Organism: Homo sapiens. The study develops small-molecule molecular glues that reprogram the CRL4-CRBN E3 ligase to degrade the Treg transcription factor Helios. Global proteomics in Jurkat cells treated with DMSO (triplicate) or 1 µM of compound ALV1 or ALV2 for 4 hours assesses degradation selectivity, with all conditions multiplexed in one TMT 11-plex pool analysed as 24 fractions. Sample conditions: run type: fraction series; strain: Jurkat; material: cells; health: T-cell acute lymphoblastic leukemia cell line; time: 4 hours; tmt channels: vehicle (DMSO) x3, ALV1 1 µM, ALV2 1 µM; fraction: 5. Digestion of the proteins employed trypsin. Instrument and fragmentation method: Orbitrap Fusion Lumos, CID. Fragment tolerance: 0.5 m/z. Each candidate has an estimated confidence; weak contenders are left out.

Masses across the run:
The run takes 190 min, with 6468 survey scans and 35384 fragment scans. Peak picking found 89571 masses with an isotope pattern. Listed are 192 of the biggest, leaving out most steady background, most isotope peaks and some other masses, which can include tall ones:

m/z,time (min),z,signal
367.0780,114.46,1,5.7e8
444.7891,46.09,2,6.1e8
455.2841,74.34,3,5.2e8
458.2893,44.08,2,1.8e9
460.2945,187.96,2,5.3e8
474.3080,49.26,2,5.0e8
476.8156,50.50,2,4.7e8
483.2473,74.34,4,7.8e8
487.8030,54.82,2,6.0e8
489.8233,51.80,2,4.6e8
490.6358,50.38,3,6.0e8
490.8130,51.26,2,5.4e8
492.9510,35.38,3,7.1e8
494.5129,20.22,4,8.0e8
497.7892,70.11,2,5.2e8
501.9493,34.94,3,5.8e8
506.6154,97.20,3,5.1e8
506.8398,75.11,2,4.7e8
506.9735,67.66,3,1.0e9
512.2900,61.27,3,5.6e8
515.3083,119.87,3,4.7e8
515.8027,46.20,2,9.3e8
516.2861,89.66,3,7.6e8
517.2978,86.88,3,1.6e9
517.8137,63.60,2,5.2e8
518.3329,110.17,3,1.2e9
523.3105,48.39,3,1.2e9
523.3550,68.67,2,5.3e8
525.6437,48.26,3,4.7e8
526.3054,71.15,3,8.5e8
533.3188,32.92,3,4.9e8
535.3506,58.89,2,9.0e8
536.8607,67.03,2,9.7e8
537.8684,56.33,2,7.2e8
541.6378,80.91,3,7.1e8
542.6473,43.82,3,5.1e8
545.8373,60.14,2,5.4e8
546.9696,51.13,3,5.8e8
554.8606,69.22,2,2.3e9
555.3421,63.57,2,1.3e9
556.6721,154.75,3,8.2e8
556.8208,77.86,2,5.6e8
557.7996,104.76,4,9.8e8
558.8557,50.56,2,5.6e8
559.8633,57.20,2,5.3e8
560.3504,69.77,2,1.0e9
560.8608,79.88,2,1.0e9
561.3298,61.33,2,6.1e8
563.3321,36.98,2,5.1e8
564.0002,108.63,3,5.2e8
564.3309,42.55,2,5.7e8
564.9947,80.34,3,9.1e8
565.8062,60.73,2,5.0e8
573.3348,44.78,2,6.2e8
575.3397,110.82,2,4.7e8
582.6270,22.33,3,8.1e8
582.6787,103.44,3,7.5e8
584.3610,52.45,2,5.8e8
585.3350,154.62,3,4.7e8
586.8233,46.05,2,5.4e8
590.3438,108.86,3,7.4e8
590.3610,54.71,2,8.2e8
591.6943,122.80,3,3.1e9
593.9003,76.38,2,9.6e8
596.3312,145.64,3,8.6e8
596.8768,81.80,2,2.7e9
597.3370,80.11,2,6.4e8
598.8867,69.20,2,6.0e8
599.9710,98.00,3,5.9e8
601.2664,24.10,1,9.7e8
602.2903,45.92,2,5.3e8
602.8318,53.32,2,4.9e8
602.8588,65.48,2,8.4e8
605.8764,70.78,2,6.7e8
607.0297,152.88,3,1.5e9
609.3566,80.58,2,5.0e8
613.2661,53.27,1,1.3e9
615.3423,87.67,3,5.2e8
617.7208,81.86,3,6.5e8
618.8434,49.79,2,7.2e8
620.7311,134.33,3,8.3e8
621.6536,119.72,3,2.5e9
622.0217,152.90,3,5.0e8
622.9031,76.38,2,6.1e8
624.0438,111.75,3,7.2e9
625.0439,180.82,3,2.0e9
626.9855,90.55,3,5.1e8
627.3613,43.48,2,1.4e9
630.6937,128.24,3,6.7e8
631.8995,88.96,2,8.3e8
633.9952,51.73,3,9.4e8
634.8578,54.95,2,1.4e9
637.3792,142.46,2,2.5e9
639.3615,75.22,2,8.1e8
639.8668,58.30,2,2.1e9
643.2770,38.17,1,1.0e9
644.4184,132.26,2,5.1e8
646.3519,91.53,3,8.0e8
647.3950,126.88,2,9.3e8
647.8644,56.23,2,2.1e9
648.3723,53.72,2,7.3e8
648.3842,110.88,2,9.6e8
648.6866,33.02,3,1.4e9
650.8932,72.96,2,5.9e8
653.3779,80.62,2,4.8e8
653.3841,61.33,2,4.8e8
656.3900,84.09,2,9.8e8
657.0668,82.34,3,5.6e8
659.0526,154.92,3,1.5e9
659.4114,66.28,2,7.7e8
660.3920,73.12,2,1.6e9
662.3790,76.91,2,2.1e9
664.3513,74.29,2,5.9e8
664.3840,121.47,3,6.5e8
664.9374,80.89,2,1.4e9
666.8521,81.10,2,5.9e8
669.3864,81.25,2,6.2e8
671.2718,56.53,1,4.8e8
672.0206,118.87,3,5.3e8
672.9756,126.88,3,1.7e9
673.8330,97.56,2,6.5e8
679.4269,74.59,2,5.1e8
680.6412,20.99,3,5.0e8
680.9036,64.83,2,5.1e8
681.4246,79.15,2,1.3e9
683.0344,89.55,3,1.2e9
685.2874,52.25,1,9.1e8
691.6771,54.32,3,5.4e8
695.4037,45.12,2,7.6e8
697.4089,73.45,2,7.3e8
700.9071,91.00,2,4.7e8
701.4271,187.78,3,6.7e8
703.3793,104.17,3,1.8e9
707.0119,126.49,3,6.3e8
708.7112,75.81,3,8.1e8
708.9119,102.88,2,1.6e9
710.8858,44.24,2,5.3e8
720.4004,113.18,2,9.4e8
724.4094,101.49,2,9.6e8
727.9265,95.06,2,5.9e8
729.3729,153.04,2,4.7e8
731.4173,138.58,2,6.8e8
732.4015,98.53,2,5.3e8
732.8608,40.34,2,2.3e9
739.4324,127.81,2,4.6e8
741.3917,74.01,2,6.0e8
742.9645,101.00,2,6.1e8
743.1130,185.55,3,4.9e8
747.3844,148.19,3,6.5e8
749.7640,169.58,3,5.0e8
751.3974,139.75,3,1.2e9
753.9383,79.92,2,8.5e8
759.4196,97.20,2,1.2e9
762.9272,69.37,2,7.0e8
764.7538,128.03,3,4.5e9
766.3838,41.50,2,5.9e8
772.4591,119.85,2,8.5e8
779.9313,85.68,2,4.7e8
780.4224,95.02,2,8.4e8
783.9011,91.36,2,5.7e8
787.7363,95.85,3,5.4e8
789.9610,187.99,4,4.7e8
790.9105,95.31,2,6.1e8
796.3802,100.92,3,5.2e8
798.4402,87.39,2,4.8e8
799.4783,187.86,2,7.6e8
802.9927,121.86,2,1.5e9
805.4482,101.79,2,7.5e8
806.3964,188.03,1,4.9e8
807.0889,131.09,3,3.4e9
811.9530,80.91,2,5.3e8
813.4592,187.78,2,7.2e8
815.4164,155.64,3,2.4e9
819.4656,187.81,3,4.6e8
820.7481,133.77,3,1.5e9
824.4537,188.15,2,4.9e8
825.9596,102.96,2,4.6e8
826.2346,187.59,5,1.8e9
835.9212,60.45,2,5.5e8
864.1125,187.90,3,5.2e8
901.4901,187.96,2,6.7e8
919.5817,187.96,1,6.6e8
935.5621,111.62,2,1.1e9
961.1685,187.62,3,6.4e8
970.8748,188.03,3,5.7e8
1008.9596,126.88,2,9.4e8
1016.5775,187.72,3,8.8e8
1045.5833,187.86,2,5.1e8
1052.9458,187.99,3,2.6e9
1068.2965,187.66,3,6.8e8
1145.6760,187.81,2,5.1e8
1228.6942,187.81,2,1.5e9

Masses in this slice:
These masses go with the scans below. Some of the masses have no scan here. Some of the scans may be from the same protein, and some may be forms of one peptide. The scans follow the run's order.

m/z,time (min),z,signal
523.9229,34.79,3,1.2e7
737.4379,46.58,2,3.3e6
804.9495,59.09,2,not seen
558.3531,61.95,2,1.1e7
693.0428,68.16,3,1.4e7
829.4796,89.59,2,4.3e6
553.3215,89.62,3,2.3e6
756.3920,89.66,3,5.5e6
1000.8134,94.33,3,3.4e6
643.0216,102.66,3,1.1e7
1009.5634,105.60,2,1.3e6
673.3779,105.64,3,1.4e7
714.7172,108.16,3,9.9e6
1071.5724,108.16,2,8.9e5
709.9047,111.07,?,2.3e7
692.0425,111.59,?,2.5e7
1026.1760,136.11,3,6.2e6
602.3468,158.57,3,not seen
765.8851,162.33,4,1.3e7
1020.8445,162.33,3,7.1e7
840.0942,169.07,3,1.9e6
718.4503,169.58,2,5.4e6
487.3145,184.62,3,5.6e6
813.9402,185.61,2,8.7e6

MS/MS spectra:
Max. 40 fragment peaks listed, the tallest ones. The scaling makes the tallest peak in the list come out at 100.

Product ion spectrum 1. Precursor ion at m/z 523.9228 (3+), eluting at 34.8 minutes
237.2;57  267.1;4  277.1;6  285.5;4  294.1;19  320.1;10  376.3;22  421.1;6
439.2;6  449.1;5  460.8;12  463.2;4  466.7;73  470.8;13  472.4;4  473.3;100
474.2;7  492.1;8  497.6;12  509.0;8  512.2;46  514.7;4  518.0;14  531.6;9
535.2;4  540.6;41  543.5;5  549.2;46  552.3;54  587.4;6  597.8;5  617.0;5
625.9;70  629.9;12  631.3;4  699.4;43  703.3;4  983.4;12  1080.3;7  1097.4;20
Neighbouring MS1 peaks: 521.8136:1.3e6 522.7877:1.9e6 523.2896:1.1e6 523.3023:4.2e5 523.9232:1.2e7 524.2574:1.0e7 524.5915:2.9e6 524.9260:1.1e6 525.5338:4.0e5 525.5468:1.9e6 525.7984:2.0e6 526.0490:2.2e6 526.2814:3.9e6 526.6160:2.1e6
Sequences that fit:
  GDFFYHSENPK(+229.16): 0.99
Source protein: Transmembrane protein 43 (TMEM43, Q9BTV4)
Ion assignments: 237.2 y2 2+, 294.1 y3 2+, 320.1 b3, 376.3 y1, 439.2 a4, 449.1 b4-H2O, 460.8 y9-H2O 3+, 466.7 y9 3+, 470.8 y6 2+, 473.3 y2, 474.2 y2 isotope, 492.1 b8 2+, 518.0 parent-H2O 3+, 543.5 y7-H2O 2+, 549.2 b9 2+, 552.3 y7 2+, 587.4 y3, 597.8 b10 2+, 617.0 y8-H2O 2+, 625.9 y8 2+, 699.4 y9 2+, 983.4 b8, 1080.3 b9-NH3, 1097.4 b9

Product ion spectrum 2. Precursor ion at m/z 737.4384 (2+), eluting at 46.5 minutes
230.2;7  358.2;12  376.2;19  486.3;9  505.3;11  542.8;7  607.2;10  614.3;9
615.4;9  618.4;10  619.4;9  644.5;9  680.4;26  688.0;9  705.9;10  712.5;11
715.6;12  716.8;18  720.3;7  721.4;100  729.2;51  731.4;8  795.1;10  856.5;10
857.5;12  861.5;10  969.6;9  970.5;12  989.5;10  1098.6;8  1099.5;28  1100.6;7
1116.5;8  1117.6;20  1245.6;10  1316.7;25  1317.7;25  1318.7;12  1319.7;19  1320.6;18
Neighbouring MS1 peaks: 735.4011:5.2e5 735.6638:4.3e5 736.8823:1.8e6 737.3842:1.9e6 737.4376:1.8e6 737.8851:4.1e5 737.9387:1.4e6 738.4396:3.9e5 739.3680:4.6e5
Sequences that fit:
  (+229.16)-QQQELLEK(+229.16): 0.99
Source protein: Histone deacetylase 9 (HDAC9, Q9UKV0)
Ion assignments: 358.2 b1, 376.2 y1, 486.3 b2, 505.3 y2, 614.3 b3, 618.4 y3, 729.2 parent-NH3 2+, 731.4 y4, 856.5 b5, 969.6 b6, 970.5 y6-H2O, 1099.5 y7-NH3, 1100.6 y7-NH3 isotope, 1116.5 y7

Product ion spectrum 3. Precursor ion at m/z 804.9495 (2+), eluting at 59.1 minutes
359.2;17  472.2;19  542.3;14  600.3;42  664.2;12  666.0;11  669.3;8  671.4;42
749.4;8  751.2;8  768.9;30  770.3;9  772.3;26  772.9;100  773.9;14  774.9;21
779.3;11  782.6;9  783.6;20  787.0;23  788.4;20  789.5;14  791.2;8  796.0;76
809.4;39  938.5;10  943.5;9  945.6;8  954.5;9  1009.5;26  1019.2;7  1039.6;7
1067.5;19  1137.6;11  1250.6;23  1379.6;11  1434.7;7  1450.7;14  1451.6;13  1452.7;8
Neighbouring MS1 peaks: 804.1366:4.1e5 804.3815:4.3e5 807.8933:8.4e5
Sequences that fit:
  (+229.16)-ELQAEPGLPGAAAR: 0.99
Source protein: Kinesin-like protein KIF7 (KIF7, Q2M1P5)
Ion assignments: 359.2 b1, 472.2 b2, 542.3 y6, 600.3 b3, 671.4 b4, 796.0 parent-H2O 2+, 809.4 y9, 938.5 y10, 954.5 b7, 1009.5 y11, 1039.6 a8, 1067.5 b8, 1137.6 y12, 1250.6 y13, 1434.7 b13

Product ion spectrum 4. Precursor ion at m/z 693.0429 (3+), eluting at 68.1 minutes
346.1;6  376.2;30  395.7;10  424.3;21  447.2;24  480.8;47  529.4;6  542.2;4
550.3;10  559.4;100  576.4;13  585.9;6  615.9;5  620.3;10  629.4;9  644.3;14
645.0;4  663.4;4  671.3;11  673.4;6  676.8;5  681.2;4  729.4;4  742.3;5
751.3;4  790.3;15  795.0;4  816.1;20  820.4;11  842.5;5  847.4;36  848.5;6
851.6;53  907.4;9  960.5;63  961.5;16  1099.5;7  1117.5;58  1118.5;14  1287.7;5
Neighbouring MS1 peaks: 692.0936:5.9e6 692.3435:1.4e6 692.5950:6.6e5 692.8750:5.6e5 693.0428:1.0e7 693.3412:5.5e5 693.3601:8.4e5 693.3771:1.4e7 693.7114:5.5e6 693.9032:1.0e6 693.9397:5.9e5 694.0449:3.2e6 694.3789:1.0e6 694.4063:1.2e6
Sequences that fit:
  HVSPAGAAVGIPLSEDEAK(+229.16): 0.99
Source protein: Bifunctional purine biosynthesis protein ATIC (ATIC, P31939)
Ion assignments: 376.2 y1, 395.7 b9 2+, 424.3 b10 2+, 447.2 y2, 480.8 b11 2+, 529.4 b12 2+, 559.4 y8 2+, 576.4 y3, 585.9 b13 2+, 615.9 y9 2+, 620.3 b7, 629.4 b14 2+, 644.3 y10 2+, 663.4 a8, 729.4 y12 2+, 742.3 b16-H2O 2+, 751.3 b16 2+, 790.3 b9, 816.1 b17 2+, 820.4 y5, 842.5 b18-H2O 2+, 847.4 b10, 848.5 b10 isotope, 851.6 b18 2+, 907.4 y6, 960.5 b11, 961.5 b11 isotope, 1099.5 y8-H2O, 1117.5 y8, 1118.5 y8 isotope, 1287.7 y10

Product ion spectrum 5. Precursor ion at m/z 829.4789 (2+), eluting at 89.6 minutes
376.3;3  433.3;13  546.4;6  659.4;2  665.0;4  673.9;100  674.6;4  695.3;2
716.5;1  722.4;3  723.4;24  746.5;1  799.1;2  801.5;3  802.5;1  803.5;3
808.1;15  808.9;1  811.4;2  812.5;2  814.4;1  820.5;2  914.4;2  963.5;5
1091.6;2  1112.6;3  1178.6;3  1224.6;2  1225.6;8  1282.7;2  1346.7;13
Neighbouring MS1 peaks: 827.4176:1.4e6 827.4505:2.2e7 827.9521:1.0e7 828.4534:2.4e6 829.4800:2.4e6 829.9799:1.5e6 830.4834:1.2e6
Sequences that fit:
  LVVPASQC(+57.02)GSLIGK(+229.16): 0.99
Source protein: Poly(rC)-binding protein 2 (PCBP2, Q15366) (or a close relative)
Ion assignments: 376.3 y1, 433.3 y2, 546.4 y3, 659.4 y4, 665.0 y11-H2O 2+, 673.9 y11 2+, 695.3 b7, 723.4 y12 2+, 746.5 y5, 803.5 y6, 820.5 parent-H2O 2+, 963.5 y7, 1091.6 y8, 1112.6 b11, 1178.6 y9, 1225.6 b12, 1282.7 b13, 1346.7 y11

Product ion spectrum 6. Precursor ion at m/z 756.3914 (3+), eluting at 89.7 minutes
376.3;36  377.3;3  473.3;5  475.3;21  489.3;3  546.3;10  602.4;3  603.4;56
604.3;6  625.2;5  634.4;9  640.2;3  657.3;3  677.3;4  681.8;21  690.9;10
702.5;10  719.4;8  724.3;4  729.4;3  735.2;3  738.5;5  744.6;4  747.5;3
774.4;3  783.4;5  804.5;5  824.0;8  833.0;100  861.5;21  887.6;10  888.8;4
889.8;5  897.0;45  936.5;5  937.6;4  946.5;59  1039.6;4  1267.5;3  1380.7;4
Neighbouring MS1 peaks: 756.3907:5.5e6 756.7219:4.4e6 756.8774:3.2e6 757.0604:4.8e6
Sequences that fit:
  (+229.16)-SDSSAC(+57.02)VDDTLGQVGAVK(+229.16): 0.99
Source protein: Histone deacetylase 9 (HDAC9, Q9UKV0)
Ion assignments: 376.3 y1, 377.3 y1 isotope, 475.3 y2, 546.3 y3, 603.4 y4, 604.3 y4 isotope, 625.2 b10-H2O 2+, 634.4 b10 2+, 657.3 y11-H2O 2+, 677.3 b5, 681.8 b11-H2O 2+, 690.9 b11 2+, 702.5 y5, 719.4 b12 2+, 774.4 b13-H2O 2+, 783.4 b13 2+, 824.0 b14-H2O 2+, 833.0 b14 2+, 861.5 b15 2+, 887.6 y7, 888.8 y7 isotope, 897.0 b16 2+, 936.5 b7, 946.5 b17 2+, 1267.5 b10, 1380.7 b11

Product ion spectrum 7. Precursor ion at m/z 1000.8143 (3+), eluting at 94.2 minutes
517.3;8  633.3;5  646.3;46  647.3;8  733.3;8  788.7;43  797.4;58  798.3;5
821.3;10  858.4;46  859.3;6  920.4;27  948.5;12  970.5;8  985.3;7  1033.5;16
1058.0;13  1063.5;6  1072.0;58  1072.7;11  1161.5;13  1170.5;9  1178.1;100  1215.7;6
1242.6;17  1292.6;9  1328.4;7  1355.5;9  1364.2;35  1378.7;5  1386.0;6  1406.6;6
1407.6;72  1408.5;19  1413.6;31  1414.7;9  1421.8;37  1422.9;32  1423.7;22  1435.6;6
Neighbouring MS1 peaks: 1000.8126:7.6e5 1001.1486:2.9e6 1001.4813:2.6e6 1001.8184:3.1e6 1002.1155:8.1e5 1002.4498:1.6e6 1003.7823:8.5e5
Sequences that fit:
  (+229.16)-N(-17.03)GNYC(+57.02)VLQMDQSYK(+229.16)PDENEVR: 0.35
  (+229.16)-NGN(-17.03)YC(+57.02)VLQMDQSYK(+229.16)PDENEVR: 0.35
Too few site-determining ions to place the modification firmly.
Source protein: Bifunctional purine biosynthesis protein ATIC (ATIC, P31939), if the peptide is right
Ion assignments under the best match: 517.3 y4, 633.3 a4, 646.3 y5, 647.3 y5 isotope, 733.3 y10 2+, 797.4 y11 2+, 821.3 b5, 858.4 y7, 859.3 y7 isotope, 920.4 b6 or y13 2+, 1033.5 b7, 1072.0 b14 2+, 1161.5 b8, 1170.5 y17 2+, 1178.1 b16 2+, 1215.7 y8, 1242.6 b17 2+, 1292.6 b9, 1355.5 b19-H2O 2+ or b19-NH3 2+, 1364.2 b19 2+, 1378.7 y9, 1407.6 b10, 1408.5 b10 isotope, 1413.6 b20 2+

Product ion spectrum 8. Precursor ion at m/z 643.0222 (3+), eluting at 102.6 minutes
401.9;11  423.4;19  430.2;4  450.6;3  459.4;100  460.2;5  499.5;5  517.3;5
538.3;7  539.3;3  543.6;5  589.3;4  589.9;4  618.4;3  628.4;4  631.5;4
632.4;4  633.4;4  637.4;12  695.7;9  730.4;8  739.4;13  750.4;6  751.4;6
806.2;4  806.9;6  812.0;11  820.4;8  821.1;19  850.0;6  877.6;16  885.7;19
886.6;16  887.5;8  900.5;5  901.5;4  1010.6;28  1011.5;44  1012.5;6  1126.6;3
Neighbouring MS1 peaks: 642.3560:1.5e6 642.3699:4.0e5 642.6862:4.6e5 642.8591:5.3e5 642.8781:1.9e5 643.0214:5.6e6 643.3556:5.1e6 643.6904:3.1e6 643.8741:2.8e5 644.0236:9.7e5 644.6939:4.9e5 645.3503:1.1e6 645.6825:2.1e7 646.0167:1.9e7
Sequences that fit:
  (+229.16)-SISERDPYLVSYLR: 0.99
Source protein: Caspase recruitment domain-containing protein 8 (CARD8, Q9Y2G2)
Ion assignments: 401.9 b5 2+, 430.2 b2, 459.4 b6 2+, 517.3 b3, 538.3 y4, 539.3 y4 isotope, 589.3 b8 2+, 618.4 a4, 628.4 b4-H2O, 637.4 y5, 695.7 b10 2+, 730.4 b11-NH3 2+ or b11-H2O 2+, 750.4 y6, 806.2 y13 2+, 820.4 b12 2+, 900.5 b6-NH3, 1010.6 y8

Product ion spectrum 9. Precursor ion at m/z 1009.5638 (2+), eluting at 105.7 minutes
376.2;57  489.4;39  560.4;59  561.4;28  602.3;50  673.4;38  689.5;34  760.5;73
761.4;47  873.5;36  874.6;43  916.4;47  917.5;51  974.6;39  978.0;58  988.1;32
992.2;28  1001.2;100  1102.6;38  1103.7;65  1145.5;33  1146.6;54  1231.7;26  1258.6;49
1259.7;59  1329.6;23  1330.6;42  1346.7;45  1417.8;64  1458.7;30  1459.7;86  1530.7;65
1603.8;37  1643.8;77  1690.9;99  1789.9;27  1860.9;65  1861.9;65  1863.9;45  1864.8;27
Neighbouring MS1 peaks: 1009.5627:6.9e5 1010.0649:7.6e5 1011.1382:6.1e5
Sequences that fit:
  (+229.16)-VSGEANETQIAEALK(+229.16): 0.99
Source protein: Protein zyg-11 homolog B (ZYG11B, Q9C0D3)
Ion assignments: 376.2 y1, 489.4 y2, 560.4 y3, 561.4 y3 isotope, 602.3 b4, 673.4 b5 or y10 2+, 689.5 y4, 760.5 y5, 761.4 y5 isotope, 873.5 y6, 916.4 b7, 1102.6 y8, 1145.5 b9, 1231.7 y9, 1258.6 b10, 1329.6 b11, 1458.7 b12

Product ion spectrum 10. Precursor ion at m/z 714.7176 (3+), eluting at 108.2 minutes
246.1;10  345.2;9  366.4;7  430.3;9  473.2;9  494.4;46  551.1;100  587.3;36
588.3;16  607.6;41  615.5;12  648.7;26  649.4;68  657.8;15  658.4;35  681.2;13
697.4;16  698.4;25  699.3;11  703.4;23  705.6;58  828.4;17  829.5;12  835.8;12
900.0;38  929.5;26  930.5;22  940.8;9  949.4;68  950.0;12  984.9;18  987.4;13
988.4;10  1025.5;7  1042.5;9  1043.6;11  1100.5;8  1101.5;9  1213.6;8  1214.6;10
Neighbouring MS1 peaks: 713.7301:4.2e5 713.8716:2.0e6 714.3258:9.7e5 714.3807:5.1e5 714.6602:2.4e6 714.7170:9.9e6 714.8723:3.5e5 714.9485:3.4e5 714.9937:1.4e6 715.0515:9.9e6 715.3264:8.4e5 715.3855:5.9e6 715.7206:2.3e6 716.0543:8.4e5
Sequences that fit:
  (+229.16)-EDEGAQQLLTLQNQVAR: 0.99
Source protein: Kinesin-like protein KIF7 (KIF7, Q2M1P5)
Ion assignments: 246.1 y2, 345.2 y3, 366.4 b5 2+, 430.3 b6 2+, 473.2 y4, 494.4 b7 2+, 551.1 b8 2+, 587.3 y5, 588.3 y5 isotope, 607.6 b9 2+, 648.7 b10-H2O 2+, 657.8 b10 2+, 697.4 y6-H2O or y12-H2O 2+, 698.4 y6-NH3, 699.3 y6-NH3 isotope, 705.6 b11-H2O 2+, 828.4 y7, 835.8 b13 2+, 900.0 b14 2+, 929.5 y8, 949.4 b15 2+, 984.9 b16 2+, 987.4 b7, 988.4 b7 isotope, 1025.5 y9-NH3, 1042.5 y9, 1100.5 b8, 1213.6 b9

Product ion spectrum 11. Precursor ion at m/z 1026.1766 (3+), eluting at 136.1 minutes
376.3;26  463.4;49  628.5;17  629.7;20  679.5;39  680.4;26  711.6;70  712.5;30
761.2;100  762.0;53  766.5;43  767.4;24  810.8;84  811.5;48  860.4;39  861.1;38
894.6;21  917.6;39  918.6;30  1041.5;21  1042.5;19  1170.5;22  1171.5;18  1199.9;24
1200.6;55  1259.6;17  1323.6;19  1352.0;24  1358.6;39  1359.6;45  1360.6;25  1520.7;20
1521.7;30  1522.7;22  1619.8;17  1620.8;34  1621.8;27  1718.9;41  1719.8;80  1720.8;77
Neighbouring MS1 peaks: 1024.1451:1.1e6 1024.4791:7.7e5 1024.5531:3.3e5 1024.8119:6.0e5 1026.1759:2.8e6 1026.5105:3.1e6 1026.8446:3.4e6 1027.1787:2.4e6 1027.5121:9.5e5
Sequences that fit:
  (+229.16)-VTVVC(+57.02)EPEDYVVVSTEM(+15.99)QSSESK(+229.16): 0.99
Source protein: Bifunctional purine biosynthesis protein ATIC (ATIC, P31939)
Ion assignments: 376.3 y1, 463.4 y2, 628.5 b4, 679.5 y4, 711.6 b10 2+, 761.2 b11 2+, 766.5 y5, 767.4 y5 isotope, 810.8 b12 2+, 860.4 b13 2+, 894.6 y6, 917.6 b6, 918.6 b6 isotope, 1041.5 y7, 1170.5 y8, 1171.5 y8 isotope, 1199.9 b19 2+, 1358.6 y10, 1520.7 b11, 1619.8 b12, 1718.9 b13

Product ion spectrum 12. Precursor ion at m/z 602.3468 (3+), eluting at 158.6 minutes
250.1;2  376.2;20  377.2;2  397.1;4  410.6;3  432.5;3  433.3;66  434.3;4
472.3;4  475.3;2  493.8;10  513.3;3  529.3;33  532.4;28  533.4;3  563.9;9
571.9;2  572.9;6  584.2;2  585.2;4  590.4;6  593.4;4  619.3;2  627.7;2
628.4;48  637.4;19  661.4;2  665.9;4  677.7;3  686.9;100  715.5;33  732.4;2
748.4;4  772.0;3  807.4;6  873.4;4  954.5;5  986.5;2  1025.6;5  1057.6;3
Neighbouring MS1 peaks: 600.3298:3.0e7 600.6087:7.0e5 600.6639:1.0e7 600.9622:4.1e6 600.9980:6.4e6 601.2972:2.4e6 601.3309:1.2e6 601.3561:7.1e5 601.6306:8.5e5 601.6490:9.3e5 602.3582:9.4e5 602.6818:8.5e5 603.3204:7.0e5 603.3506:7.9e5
Sequences that fit:
  (+229.16)-AIC(+57.02)ALDLASEVGK(+229.16): 0.99
Source protein: WD repeat-containing protein 54 (WDR54, Q9H977)
Ion assignments: 376.2 y1, 377.2 y1 isotope, 433.3 y2, 434.3 y2 isotope, 493.8 b7 2+, 529.3 b8 2+, 532.4 y3, 533.4 y3 isotope, 563.9 b9-H2O 2+, 571.9 y9-H2O 2+, 628.4 b10-H2O 2+, 637.4 b10 2+, 661.4 y4, 686.9 b11 2+, 715.5 b12 2+, 748.4 y5, 873.4 b6, 986.5 b7, 1057.6 b8

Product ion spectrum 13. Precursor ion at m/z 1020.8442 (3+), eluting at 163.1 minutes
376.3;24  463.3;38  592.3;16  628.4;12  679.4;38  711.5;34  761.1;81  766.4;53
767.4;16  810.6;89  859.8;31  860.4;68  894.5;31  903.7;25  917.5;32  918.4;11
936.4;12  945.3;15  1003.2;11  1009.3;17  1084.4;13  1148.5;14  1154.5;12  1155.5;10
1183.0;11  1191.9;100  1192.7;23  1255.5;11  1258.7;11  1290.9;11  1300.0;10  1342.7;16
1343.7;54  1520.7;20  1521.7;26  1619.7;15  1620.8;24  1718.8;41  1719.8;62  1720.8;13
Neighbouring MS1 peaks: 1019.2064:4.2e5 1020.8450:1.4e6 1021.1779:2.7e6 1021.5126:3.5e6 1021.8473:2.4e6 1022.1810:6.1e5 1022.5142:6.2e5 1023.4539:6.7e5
Compared with scan 11, this peptide measures about 16.00 Da lighter. The peaks in common include that scan's b12 2+, b13, b13 2+, y1, y2, y4, y5 and y6. Moved by the same mass, divided by the ion's charge: scan 11's b19 2+ to 1191.9, y8 to 1154.5, y10 to 1342.7.
Sequences that fit:
  (+229.16)-VTVVC(+57.02)EPEDYVVVSTEMQSSESK(+229.16): 0.99
Source protein: Bifunctional purine biosynthesis protein ATIC (ATIC, P31939)
Ion assignments: 376.3 y1, 463.3 y2, 592.3 y3, 628.4 b4, 679.4 y4, 711.5 b10 2+, 761.1 b11 2+, 766.4 y5, 767.4 y5 isotope, 810.6 b12 2+, 860.4 b13 2+, 894.5 y6, 903.7 b14 2+, 917.5 b6, 918.4 b6 isotope, 945.3 b15-H2O 2+, 1084.4 b17 2+, 1148.5 b18 2+, 1154.5 y8, 1155.5 y8 isotope, 1183.0 b19-H2O 2+ or b19-NH3 2+, 1191.9 b19 2+, 1255.5 y9, 1258.7 b9, 1300.0 b21 2+, 1342.7 y10, 1520.7 b11, 1619.7 b12, 1718.8 b13

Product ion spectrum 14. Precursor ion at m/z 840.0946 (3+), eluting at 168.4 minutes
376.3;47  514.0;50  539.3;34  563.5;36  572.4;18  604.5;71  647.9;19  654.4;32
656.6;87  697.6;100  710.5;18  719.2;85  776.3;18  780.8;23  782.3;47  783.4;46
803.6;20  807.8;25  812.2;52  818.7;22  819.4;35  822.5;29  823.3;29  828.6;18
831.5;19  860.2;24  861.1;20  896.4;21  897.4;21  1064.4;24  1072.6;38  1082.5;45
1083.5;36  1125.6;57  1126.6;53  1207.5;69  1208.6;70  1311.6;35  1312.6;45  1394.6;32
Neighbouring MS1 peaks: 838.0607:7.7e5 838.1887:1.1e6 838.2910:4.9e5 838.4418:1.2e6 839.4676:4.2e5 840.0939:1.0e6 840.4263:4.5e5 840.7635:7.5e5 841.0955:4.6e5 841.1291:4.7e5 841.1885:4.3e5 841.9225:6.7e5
Sequences that fit:
  ALGTPNNEVWPEVESLQDYK(+229.16): 0.90
Source protein: Cyclin-dependent kinase 1 (CDK1, P06493)
Ion assignments: 376.3 y1, 539.3 y2, 654.4 y3, 719.2 y10 2+, 782.3 y4, 803.6 b15-H2O 2+ or y11-NH3 2+, 812.2 y11 2+ or b15 2+, 860.2 b16-H2O 2+, 896.4 b9, 1064.4 b10-H2O, 1082.5 b10, 1083.5 b10 isotope

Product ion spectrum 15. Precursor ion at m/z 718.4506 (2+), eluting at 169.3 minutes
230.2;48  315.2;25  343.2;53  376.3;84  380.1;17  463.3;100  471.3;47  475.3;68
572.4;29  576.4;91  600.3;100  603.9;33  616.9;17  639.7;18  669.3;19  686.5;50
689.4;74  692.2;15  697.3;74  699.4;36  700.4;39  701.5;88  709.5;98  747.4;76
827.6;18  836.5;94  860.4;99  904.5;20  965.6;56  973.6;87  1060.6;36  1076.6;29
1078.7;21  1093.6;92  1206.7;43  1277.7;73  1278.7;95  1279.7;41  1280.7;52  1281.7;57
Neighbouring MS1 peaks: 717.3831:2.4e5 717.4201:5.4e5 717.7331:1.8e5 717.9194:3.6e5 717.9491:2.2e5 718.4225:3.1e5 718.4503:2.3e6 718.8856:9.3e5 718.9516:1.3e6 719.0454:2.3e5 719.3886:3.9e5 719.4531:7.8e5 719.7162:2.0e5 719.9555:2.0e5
Sequences that fit:
  (+229.16)-LQEFLLSK(+229.16): 0.99
Source protein: Histone deacetylase 9 (HDAC9, Q9UKV0) (or a close relative)
Ion assignments: 315.2 a1, 343.2 b1, 376.3 y1, 463.3 y2, 471.3 b2, 572.4 a3, 576.4 y3, 600.3 b3, 689.4 y4, 709.5 parent-H2O 2+, 747.4 b4, 836.5 y5, 860.4 b5, 965.6 y6, 973.6 b6, 1060.6 b7, 1076.6 y7-NH3, 1093.6 y7

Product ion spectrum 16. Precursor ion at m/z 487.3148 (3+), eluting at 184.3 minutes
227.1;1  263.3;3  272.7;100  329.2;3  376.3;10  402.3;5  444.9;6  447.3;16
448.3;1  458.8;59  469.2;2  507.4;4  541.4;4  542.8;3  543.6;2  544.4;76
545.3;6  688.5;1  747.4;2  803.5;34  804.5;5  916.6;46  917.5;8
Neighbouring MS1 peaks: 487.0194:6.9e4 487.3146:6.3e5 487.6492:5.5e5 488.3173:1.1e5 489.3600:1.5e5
Sequences that fit:
  (+229.16)-VLVFDIPAK(+229.16): 0.99
Source protein: WD repeat-containing protein 54 (WDR54, Q9H977)
Ion assignments: 272.7 y3 2+, 376.3 y1, 402.3 b5 2+, 447.3 y2, 448.3 y2 isotope, 458.8 b6 2+, 507.4 b7 2+, 541.4 b3, 542.8 b8 2+, 544.4 y3, 545.3 y3 isotope, 688.5 b4, 803.5 b5, 804.5 b5 isotope, 916.6 b6, 917.5 b6 isotope

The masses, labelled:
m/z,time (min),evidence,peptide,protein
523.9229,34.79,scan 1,GDFFYHSENPK(+229.16),TMEM43
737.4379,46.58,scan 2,(+229.16)-QQQELLEK(+229.16),HDAC9
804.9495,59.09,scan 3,(+229.16)-ELQAEPGLPGAAAR,KIF7
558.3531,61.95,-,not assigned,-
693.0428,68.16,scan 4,HVSPAGAAVGIPLSEDEAK(+229.16),ATIC
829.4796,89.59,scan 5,LVVPASQC(+57.02)GSLIGK(+229.16),PCBP2 (or a close relative)
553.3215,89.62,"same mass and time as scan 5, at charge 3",LVVPASQC(+57.02)GSLIGK(+229.16),PCBP2 (or a close relative)
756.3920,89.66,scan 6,(+229.16)-SDSSAC(+57.02)VDDTLGQVGAVK(+229.16),HDAC9
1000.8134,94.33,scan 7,(+229.16)-N(-17.03)GNYC(+57.02)VLQMDQSYK(+229.16)PDENEVR (only a guess),"ATIC, if the peptide is right"
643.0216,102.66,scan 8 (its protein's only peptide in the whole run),(+229.16)-SISERDPYLVSYLR,CARD8 (rests on one peptide)
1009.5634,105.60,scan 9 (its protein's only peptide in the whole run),(+229.16)-VSGEANETQIAEALK(+229.16),ZYG11B (rests on one peptide)
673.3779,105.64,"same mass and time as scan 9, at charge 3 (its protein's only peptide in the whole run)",(+229.16)-VSGEANETQIAEALK(+229.16),ZYG11B (rests on one peptide)
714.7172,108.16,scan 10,(+229.16)-EDEGAQQLLTLQNQVAR,KIF7
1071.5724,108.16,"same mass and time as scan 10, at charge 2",(+229.16)-EDEGAQQLLTLQNQVAR,KIF7
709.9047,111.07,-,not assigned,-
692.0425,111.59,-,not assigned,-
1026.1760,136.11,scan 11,(+229.16)-VTVVC(+57.02)EPEDYVVVSTEM(+15.99)QSSESK(+229.16),ATIC
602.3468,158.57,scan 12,(+229.16)-AIC(+57.02)ALDLASEVGK(+229.16),WDR54
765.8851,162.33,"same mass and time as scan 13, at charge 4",(+229.16)-VTVVC(+57.02)EPEDYVVVSTEMQSSESK(+229.16),ATIC
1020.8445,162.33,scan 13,(+229.16)-VTVVC(+57.02)EPEDYVVVSTEMQSSESK(+229.16),ATIC
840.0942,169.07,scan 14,ALGTPNNEVWPEVESLQDYK(+229.16),CDK1
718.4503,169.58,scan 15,(+229.16)-LQEFLLSK(+229.16),HDAC9 (or a close relative)
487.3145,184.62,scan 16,(+229.16)-VLVFDIPAK(+229.16),WDR54
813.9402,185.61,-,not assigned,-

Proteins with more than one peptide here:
- Scans 2, 6 and 15: 3 peptides of Histone deacetylase 9 (HDAC9, Q9UKV0). These scans cover residues 95-102, 147-154 and 529-546 of its 1011 residues. 1 of the peptides could also come from a close relative.
- Scans 3 and 10: 2 peptides of Kinesin-like protein KIF7 (KIF7, Q2M1P5). These scans cover residues 425-438 and 482-498 of its 1343 residues.
- Scans 4, 11 and 13: 2 peptides of Bifunctional purine biosynthesis protein ATIC (ATIC, P31939). These scans cover residues 142-164 and 267-285 of its 592 residues. Scan 7 may belong here too.
- Scans 12 and 16: 2 peptides of WD repeat-containing protein 54 (WDR54, Q9H977). These scans cover residues 142-150 and 254-266 of its 334 residues.